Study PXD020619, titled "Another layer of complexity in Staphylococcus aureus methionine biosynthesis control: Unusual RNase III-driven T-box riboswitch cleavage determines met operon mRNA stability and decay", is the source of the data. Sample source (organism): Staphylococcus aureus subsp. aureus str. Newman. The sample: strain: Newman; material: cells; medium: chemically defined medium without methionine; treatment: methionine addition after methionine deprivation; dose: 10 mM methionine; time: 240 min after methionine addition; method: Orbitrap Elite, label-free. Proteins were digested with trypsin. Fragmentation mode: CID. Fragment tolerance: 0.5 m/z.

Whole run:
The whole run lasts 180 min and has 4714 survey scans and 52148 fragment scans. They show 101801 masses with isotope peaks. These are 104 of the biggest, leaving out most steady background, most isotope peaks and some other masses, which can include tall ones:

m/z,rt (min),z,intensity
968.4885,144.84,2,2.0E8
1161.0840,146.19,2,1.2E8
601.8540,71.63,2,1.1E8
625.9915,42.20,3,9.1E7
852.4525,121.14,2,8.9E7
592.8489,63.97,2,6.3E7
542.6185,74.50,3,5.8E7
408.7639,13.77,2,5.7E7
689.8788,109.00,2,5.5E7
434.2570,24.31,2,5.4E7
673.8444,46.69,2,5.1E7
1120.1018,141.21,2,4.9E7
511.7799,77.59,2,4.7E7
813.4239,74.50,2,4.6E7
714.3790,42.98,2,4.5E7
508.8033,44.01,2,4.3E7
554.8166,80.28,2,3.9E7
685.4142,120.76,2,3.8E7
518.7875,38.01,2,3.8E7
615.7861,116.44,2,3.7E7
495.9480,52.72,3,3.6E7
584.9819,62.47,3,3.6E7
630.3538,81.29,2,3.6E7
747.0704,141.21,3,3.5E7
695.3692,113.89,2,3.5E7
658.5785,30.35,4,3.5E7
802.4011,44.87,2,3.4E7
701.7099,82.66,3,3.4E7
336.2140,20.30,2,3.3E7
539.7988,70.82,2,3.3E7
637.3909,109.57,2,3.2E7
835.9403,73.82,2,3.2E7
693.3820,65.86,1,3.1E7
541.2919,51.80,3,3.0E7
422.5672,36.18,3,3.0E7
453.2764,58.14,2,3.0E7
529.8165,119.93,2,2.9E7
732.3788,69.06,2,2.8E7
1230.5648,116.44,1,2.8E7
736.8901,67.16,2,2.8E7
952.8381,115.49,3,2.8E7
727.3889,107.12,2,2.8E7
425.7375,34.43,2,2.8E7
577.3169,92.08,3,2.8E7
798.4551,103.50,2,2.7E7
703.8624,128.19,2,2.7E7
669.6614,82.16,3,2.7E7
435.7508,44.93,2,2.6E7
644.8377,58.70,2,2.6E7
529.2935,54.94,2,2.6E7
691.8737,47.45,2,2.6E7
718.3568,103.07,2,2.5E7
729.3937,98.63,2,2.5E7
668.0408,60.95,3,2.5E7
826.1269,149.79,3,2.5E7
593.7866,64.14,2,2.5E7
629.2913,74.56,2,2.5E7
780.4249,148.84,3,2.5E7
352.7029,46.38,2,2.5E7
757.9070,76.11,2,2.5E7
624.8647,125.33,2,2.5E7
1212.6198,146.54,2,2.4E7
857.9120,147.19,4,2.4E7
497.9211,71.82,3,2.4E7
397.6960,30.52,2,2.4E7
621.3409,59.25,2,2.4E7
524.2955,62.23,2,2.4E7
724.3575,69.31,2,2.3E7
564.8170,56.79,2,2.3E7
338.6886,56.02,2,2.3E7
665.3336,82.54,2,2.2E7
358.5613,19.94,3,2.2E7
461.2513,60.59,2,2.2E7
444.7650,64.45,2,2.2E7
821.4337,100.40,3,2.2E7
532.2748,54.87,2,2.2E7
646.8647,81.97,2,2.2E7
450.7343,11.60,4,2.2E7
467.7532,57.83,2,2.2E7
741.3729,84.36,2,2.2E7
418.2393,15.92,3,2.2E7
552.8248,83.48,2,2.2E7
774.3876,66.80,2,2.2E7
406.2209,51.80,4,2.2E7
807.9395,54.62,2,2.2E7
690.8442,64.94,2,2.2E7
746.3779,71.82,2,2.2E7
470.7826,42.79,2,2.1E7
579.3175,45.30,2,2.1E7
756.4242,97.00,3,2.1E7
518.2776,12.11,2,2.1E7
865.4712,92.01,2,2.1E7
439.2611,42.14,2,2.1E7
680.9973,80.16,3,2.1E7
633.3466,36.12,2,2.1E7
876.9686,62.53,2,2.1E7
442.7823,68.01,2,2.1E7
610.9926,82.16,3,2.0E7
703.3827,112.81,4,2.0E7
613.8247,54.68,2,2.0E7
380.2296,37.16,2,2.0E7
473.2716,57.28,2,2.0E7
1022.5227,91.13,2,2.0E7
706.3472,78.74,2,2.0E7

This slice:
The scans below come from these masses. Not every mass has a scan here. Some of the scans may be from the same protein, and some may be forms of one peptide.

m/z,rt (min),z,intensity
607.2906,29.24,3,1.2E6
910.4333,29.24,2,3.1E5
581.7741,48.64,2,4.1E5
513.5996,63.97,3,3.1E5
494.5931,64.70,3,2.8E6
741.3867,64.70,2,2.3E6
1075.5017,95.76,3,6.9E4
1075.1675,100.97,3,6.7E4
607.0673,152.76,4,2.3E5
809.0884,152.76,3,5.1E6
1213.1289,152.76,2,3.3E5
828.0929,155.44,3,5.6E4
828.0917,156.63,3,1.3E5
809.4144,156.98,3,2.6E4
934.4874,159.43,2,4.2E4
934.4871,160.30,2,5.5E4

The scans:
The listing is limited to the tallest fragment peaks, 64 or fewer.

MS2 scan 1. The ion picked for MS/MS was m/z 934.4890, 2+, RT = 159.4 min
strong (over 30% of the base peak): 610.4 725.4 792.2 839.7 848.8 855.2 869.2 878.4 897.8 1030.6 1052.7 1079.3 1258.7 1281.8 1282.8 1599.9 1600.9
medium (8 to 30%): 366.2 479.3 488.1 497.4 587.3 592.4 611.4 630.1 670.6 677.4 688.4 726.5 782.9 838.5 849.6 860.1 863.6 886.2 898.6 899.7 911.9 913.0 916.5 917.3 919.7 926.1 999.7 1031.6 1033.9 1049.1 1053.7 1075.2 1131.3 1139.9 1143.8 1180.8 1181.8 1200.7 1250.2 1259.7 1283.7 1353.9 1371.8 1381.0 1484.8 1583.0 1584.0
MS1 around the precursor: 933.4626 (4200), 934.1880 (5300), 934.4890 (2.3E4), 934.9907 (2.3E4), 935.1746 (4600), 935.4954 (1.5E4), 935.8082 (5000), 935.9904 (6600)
Fragment annotation: 366.2 y3-H2O, 479.3 y4-H2O, 497.4 y4, 587.3 b5, 592.4 y5-H2O, 610.4 y5, 611.4 y5 isotope, 630.1 b11++, 688.4 b6, 725.4 y6, 726.5 y6 isotope, 792.2 y14++, 838.5 y7, 848.8 y15++, 869.2 b15++, 1030.6 b9, 1031.6 b9 isotope, 1052.7 y9, 1053.7 y9 isotope, 1143.8 b10, 1180.8 y10, 1258.7 b11, 1259.7 b11 isotope, 1281.8 y11, 1282.8 y11 isotope, 1371.8 b12, 1484.8 b13, 1583.0 y14, 1584.0 y14 isotope, 1599.9 b14, 1600.9 b14 isotope
Putative peptide: (+57.02)-DISDVTKDVIDILDHL (likely, 80%); else D(+57.02)ISDVTKDVIDILDHL (long shot, 10%)

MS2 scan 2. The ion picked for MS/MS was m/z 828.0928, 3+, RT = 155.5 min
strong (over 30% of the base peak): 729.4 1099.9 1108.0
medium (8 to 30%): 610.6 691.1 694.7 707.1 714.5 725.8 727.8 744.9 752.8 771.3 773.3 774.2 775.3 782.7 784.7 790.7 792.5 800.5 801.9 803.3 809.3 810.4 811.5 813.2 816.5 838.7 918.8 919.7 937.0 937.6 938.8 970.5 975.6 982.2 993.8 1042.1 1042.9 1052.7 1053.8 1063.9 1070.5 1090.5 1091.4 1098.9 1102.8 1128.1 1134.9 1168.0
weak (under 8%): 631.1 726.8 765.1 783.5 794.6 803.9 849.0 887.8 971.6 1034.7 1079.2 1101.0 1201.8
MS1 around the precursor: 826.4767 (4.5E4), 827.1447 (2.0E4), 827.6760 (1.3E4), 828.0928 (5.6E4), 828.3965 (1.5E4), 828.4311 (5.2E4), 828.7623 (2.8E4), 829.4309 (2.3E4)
Fragment annotation: 610.6 y5, 691.1 y12++, 725.8 y6, 726.8 y6 isotope, 838.7 y7, 970.5 y17++, 993.8 b18++, 1034.7 y9-H2O, 1052.7 y9, 1053.8 y9 isotope, 1099.9 y20++, 1102.8 b10, 1108.0 b20++, 1201.8 b11
Putative peptide: (+57.02)-NIDGSKDISDVTKDVIDILDHL (long shot, 25%); else NIDGSK(+57.02)DISDVTKDVIDILDHL (long shot, 25%); else NIDGSKD(+57.02)ISDVTKDVIDILDHL (long shot, 10%); else NIDGSKDISD(+57.02)VTKDVIDILDHL (long shot, 5%); else none of these (long shot, 35%)

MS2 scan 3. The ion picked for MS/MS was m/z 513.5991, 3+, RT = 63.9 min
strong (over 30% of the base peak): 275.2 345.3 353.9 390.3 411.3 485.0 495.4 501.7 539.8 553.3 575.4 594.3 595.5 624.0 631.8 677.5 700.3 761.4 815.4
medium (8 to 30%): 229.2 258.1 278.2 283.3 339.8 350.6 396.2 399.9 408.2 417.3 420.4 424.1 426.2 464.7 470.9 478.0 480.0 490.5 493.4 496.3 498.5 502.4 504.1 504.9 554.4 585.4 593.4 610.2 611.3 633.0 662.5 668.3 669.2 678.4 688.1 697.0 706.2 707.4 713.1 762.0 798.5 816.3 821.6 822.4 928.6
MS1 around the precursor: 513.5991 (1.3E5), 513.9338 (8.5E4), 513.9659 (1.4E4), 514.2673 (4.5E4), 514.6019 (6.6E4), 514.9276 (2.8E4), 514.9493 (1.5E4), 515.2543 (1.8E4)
Fragment annotation: 258.1 y2-NH3, 275.2 y2, 390.3 y3, 408.2 y6++, 420.4 b7++, 464.7 y7++, 553.3 y4, 554.4 y4 isotope, 575.4 b9++, 594.3 b5-NH3, 595.5 b5-NH3 isotope, 624.0 b10-H2O++, 677.5 y11++, 697.0 b11++, 700.3 y5, 815.4 y6, 816.3 y6 isotope, 928.6 y7
Putative peptide: (+57.02)-QSKPILDFYDQK (long shot, 35%); else QSK(+57.02)PILDFYDQK (long shot, 25%); else none of these (toss-up, 40%)

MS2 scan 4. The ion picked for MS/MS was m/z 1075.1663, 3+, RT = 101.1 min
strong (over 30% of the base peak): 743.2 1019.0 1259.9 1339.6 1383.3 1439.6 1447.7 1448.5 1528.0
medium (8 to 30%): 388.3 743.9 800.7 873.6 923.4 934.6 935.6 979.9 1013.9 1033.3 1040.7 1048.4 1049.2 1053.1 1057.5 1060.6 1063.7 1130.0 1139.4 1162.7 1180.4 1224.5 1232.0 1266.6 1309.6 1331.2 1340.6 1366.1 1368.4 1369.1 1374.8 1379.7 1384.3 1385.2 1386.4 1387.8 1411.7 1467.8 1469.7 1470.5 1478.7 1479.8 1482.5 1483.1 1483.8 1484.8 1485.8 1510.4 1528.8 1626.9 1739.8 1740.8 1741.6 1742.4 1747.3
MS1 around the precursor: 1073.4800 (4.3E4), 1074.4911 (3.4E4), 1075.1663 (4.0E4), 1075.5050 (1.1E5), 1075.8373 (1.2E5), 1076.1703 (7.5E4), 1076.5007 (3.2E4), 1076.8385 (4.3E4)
Fragment annotation: 743.2 y14++, 873.6 y16++, 923.4 y17++, 934.6 y9, 935.6 y9 isotope, 979.9 y18++, 1048.4 y19++, 1063.7 y10, 1130.0 y20++, 1162.7 y11, 1180.4 y21++, 1266.6 b10, 1339.6 y24++, 1368.4 b23++, 1379.7 b11, 1387.8 y13, 1447.7 y26++, 1467.8 y14-NH3, 1478.7 b12, 1479.8 b12 isotope, 1482.5 b25++, 1484.8 y14, 1485.8 y14 isotope, 1739.8 b14, 1740.8 b14 isotope
Putative peptide: (+57.02)-IC(+57.02)ESC(+57.02)GTTYHLVFNPPKVEGIC(+57.02)DIDGGK (likely, 70%); else IC(+57.02)E(+57.02)SC(+57.02)GTTYHLVFNPPKVEGIC(+57.02)DIDGGK (long shot, 5%); else none of these (long shot, 25%)

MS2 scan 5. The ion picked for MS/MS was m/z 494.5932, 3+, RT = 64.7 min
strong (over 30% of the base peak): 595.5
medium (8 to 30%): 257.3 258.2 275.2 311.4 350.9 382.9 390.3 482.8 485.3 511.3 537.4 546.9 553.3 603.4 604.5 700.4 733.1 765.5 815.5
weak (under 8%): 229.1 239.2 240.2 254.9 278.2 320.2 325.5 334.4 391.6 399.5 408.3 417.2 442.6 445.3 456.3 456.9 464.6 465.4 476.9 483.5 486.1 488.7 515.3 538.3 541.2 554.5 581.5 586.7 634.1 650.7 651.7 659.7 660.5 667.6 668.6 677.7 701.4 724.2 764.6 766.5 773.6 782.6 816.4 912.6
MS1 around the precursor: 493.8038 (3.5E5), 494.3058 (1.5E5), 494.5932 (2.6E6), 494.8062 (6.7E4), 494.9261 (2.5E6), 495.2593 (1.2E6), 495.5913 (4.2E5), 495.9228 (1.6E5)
Fragment annotation: 257.3 y2-H2O, 258.2 y2-NH3, 275.2 y2, 334.4 b6++, 350.9 y5++, 382.9 b7-H2O++, 390.3 y3, 408.3 y6++, 537.4 b5-NH3, 538.3 b5-NH3 isotope, 546.9 b9++, 553.3 y4, 595.5 b10-H2O++, 634.1 y10++, 667.6 b6, 700.4 y5, 701.4 y5 isotope, 765.5 b7-NH3, 766.5 b7-NH3 isotope, 782.6 b7, 815.5 y6, 816.4 y6 isotope
Putative peptide: QSKPILDFYDQK (near certain, 99%)

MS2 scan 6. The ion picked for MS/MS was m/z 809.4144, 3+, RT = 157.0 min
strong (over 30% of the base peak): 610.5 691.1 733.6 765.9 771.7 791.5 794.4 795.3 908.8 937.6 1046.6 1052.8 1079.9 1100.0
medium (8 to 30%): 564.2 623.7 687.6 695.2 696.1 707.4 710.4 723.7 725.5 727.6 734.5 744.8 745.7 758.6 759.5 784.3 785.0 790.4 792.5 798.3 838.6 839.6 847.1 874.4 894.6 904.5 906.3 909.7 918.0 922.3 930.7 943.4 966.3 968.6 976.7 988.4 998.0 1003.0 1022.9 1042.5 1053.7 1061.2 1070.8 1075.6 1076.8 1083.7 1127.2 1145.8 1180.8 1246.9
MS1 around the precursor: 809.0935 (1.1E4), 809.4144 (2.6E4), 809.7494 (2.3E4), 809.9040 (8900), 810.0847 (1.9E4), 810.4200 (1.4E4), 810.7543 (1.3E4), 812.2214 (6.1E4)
Fragment annotation: 610.5 y5, 691.1 y12++, 725.5 y6, 733.6 y20+++, 745.7 b14++, 838.6 y7, 906.3 y16++, 908.8 b17++, 937.6 y8, 1042.5 y19++, 1046.6 b10, 1052.8 y9, 1053.7 y9 isotope, 1079.9 b20++, 1100.0 y20++, 1180.8 y10
Putative peptide: N(+0.98)IDGSKDISDVTKDVIDILDHL (long shot, 25%); else none of these (likely, 75%)

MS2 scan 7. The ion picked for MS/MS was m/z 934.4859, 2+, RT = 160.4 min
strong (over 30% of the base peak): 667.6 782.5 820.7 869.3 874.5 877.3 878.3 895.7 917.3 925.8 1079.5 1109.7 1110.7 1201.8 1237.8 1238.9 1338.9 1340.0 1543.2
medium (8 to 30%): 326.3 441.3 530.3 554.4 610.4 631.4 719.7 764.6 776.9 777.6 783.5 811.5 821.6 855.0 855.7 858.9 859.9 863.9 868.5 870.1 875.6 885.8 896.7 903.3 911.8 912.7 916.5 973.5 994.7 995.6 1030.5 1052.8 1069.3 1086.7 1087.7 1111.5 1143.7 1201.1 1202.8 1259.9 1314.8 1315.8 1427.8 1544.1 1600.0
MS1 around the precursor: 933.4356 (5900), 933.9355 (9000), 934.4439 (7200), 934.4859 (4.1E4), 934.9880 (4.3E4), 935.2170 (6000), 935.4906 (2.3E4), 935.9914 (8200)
Fragment annotation: 326.3 y2, 441.3 y3, 530.3 b5, 554.4 y4, 631.4 b6, 667.6 y5, 719.7 y12++, 764.6 y6-H2O, 782.5 y6, 783.5 y6 isotope, 820.7 y14++, 869.3 b15++, 874.5 b8, 875.6 b8 isotope, 877.3 y15++, 895.7 y7, 896.7 y7 isotope, 925.8 p-H2O++, 973.5 b9, 994.7 y8, 995.6 y8 isotope, 1086.7 b10, 1087.7 b10 isotope, 1109.7 y9, 1110.7 y9 isotope, 1201.8 b11, 1202.8 b11 isotope, 1237.8 y10, 1238.9 y10 isotope, 1314.8 b12, 1315.8 b12 isotope, 1338.9 y11, 1340.0 y11 isotope, 1427.8 b13
Putative peptide: DISDVTKDVIDILDH(+57.02)L (likely, 70%); else none of these (long shot, 30%)

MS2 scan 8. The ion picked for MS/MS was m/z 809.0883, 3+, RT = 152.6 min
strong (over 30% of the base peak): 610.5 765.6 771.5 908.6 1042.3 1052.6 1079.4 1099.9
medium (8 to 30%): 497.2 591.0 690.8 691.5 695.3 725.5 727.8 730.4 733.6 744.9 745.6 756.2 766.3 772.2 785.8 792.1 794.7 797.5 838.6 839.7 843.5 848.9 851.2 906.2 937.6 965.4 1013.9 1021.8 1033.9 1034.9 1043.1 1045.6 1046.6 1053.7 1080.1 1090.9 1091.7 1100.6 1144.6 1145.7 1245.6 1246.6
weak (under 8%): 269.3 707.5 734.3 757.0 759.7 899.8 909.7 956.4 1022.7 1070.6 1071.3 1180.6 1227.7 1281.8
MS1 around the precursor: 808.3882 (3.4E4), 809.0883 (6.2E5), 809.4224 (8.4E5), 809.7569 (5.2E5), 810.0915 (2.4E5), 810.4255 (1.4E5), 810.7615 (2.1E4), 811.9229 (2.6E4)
Fragment annotation: 269.3 y2, 497.2 y4, 591.0 y10++, 610.5 y5, 690.8 y12++, 695.3 y19+++, 707.5 y6-H2O, 725.5 y6, 730.4 b7, 733.6 y20+++, 744.9 b14++, 765.6 b21+++, 771.5 y21+++, 792.1 y14++, 794.7 b15++, 838.6 y7, 839.7 y7 isotope, 843.5 b8, 848.9 y15++, 851.2 b16++, 899.8 b17-H2O++, 906.2 y16++, 908.6 b17++, 937.6 y8, 965.4 b18++, 1013.9 y18++, 1021.8 b19++, 1042.3 y19++, 1045.6 b10, 1046.6 b10 isotope, 1052.6 y9, 1053.7 y9 isotope, 1079.4 b20++, 1099.9 y20++, 1144.6 b11, 1145.7 b11 isotope, 1180.6 y10, 1227.7 b12-H2O, 1245.6 b12, 1246.6 b12 isotope, 1281.8 y11
Putative peptide: NIDGSKDISDVTKDVIDILDHL (near certain, 99%)

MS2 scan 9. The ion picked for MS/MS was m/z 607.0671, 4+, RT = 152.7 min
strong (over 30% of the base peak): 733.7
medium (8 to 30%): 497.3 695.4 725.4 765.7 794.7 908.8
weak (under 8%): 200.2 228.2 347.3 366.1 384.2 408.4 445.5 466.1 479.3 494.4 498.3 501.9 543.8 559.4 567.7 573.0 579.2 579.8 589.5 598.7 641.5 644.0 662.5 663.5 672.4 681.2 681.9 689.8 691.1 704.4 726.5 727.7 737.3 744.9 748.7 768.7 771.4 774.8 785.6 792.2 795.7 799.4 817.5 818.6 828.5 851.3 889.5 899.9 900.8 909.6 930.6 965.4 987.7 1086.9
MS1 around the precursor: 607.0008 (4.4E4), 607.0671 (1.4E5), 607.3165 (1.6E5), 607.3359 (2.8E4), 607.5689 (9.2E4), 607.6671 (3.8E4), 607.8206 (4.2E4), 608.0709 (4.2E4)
The same neutral mass as scan 8, in a different charge state and at about the same time. The peaks in common include that scan's b17++, b18++, y4, y6, y12++, y14++, y19+++ and y20+++.
Fragment annotation: 200.2 a2, 228.2 b2, 384.2 y3, 497.3 y4, 498.3 y4 isotope, 691.1 y12++, 695.4 y19+++, 725.4 y6, 726.5 y6 isotope, 733.7 y20+++, 748.7 y13++, 765.7 b21+++ or y21-NH3+++, 792.2 y14++, 794.7 b15++, 908.8 b17++, 965.4 b18++
Putative peptide: NIDGSKDISDVTKDVIDILDHL (near certain, 99%)

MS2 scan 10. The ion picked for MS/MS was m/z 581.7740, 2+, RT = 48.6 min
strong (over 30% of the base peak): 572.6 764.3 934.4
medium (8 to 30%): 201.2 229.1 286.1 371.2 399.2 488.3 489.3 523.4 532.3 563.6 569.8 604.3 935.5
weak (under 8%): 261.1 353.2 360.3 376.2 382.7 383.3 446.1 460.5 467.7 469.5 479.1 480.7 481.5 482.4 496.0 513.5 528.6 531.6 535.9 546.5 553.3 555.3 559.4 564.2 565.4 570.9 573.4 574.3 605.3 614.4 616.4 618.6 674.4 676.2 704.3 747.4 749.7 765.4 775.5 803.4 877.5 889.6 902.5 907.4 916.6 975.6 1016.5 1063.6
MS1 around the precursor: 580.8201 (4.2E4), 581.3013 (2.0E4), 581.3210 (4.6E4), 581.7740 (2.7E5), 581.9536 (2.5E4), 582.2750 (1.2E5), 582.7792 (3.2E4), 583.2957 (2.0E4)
Fragment annotation: 201.2 a2, 229.1 b2, 261.1 y3, 286.1 b3, 371.2 a4, 376.2 y4, 382.7 y7++, 399.2 b4, 467.7 y9++, 489.3 y5, 523.4 y10-H2O++, 532.3 y10++, 559.4 b5, 572.6 p-H2O++, 604.3 y6, 605.3 y6 isotope, 674.4 b6, 747.4 y7-NH3, 764.3 y7, 765.4 y7 isotope, 877.5 y8, 902.5 b8, 934.4 y9, 935.5 y9 isotope, 1016.5 b10, 1063.6 y10
Putative peptide: VEGIC(+57.02)DIDGGK (near certain, 99%)

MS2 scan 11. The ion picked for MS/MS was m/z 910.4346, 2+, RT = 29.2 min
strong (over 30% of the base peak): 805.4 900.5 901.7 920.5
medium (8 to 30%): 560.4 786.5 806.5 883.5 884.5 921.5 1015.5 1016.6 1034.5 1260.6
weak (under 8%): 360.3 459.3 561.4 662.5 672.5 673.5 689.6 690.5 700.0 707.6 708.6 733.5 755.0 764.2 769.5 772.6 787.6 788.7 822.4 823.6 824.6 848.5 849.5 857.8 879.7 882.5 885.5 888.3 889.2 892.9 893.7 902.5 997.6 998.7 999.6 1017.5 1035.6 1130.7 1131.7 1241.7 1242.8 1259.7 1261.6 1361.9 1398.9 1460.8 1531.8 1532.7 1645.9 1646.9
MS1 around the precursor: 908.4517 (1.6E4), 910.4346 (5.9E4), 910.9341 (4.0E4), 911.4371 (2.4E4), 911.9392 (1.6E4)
Fragment annotation: 360.3 y3, 459.3 y4, 560.4 y5, 561.4 b4, 689.6 y6, 690.5 b5, 708.6 y12++, 786.5 y7, 805.4 b6, 806.5 b6 isotope, 823.6 b14++, 882.5 y8-H2O, 883.5 y8-NH3, 884.5 y8-NH3 isotope, 900.5 y8, 920.5 b7, 921.5 b7 isotope, 997.6 y9-H2O, 1015.5 y9, 1016.6 y9 isotope, 1034.5 b8, 1035.6 b8 isotope, 1259.7 y11, 1260.6 b10, 1261.6 b10 isotope, 1460.8 b12, 1531.8 b13, 1532.7 b13 isotope, 1645.9 b14, 1646.9 b14 isotope
Putative peptide: LYQREDDNPETVANR (near certain, 99%)

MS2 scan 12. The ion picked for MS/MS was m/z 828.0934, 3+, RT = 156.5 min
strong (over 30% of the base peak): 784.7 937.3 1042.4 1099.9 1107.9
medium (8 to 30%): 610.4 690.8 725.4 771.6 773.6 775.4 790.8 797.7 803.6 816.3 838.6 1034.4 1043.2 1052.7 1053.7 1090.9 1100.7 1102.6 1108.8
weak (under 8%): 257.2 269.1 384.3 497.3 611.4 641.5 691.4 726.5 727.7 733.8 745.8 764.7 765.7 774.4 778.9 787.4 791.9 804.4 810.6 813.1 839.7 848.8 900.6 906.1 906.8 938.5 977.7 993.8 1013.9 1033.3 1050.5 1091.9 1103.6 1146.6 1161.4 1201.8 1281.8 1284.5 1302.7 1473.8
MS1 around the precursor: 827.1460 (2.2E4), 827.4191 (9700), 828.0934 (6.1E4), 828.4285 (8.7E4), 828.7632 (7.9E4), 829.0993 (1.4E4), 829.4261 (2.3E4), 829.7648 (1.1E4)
Compared with scan 8, this peptide measures about 57.02 Da heavier. Recurring here: that scan's y7, y9, y11, y12++, y16++, y18++, y19++ and y20++. Shifted by that mass: scan 8's b7 to 787.4, b8 to 900.6, b10 to 1102.6, b11 to 1201.8, b12 to 1302.7.
Fragment annotation: 257.2 a2, 269.1 y2, 384.3 y3, 497.3 y4, 610.4 y5, 611.4 y5 isotope, 641.5 y11++, 690.8 y12++, 725.4 y6, 726.5 y6 isotope, 773.6 b14++, 784.7 b21+++, 787.4 b7, 838.6 y7, 839.7 y7 isotope, 900.6 b8, 906.1 y16++, 937.3 b17++, 1013.9 y18++, 1042.4 y19++, 1052.7 y9, 1053.7 y9 isotope, 1090.9 y20-H2O++, 1099.9 y20++, 1102.6 b10, 1103.6 b10 isotope, 1107.9 b20++, 1201.8 b11, 1281.8 y11, 1302.7 b12
Putative peptide: (+57.02)-NIDGSKDISDVTKDVIDILDHL (likely, 70%); else none of these (long shot, 30%)

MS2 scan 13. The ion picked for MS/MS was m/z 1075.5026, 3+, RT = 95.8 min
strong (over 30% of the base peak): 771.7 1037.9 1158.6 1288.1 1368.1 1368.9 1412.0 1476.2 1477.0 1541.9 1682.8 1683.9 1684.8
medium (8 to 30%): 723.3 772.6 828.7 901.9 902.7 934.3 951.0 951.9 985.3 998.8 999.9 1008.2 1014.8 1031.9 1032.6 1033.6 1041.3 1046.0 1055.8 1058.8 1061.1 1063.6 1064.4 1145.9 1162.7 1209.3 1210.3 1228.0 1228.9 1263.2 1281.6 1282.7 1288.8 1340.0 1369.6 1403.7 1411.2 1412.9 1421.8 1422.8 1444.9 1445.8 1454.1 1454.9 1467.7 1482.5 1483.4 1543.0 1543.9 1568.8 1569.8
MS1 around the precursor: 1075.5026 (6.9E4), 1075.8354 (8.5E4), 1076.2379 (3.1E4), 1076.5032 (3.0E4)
Fragment annotation: 771.7 y14++, 902.7 y16++, 951.9 y17++, 1037.9 y27+++, 1063.6 y10, 1158.6 y20++, 1162.7 y11, 1209.3 y21++ or b10, 1288.1 y23++, 1368.1 y24++, 1403.7 b12-H2O, 1412.0 y25++, 1421.8 b12, 1422.8 b12 isotope, 1476.2 y26++, 1568.8 b13, 1569.8 b13 isotope, 1682.8 b14, 1683.9 b14 isotope
Putative peptide: IC(+57.02)ESC(+57.02)GTTYHLVFNPPK(+58.01)VEGIC(+57.02)DIDGGK (toss-up, 40%); else none of these (toss-up, 60%)

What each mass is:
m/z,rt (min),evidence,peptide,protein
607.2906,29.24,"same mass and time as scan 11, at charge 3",LYQREDDNPETVANR,adk
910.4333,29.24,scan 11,LYQREDDNPETVANR,adk
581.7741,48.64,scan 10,VEGIC(+57.02)DIDGGK,adk
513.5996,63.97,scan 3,(+57.02)-QSKPILDFYDQK (only a guess),"adk, if the peptide is right"
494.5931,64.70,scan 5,QSKPILDFYDQK,adk
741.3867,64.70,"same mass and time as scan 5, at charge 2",QSKPILDFYDQK,adk
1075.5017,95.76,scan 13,IC(+57.02)ESC(+57.02)GTTYHLVFNPPK(+58.01)VEGIC(+57.02)DIDGGK (only a guess),"adk, if the peptide is right"
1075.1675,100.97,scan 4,(+57.02)-IC(+57.02)ESC(+57.02)GTTYHLVFNPPKVEGIC(+57.02)DIDGGK (uncertain),"adk, if the peptide is right"
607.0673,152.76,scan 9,NIDGSKDISDVTKDVIDILDHL,adk
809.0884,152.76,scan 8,NIDGSKDISDVTKDVIDILDHL,adk
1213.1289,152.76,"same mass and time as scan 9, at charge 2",NIDGSKDISDVTKDVIDILDHL,adk
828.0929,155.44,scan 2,(+57.02)-NIDGSKDISDVTKDVIDILDHL (only a guess),"adk, if the peptide is right"
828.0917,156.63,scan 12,(+57.02)-NIDGSKDISDVTKDVIDILDHL (uncertain),"adk, if the peptide is right"
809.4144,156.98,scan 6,N(+0.98)IDGSKDISDVTKDVIDILDHL (only a guess),"adk, if the peptide is right"
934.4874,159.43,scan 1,(+57.02)-DISDVTKDVIDILDHL (site uncertain),adk
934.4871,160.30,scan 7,DISDVTKDVIDILDH(+57.02)L (uncertain),"adk, if the peptide is right"

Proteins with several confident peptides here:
- Scans 1, 5, 8, 9, 10 and 11: 5 peptides of Adenylate kinase (adk, P65201). These scans cover residues 146-171, 178-189 and 194-215 of its 215 residues. Scans 2, 3, 4, 6, 7, 12 and 13 may belong here too.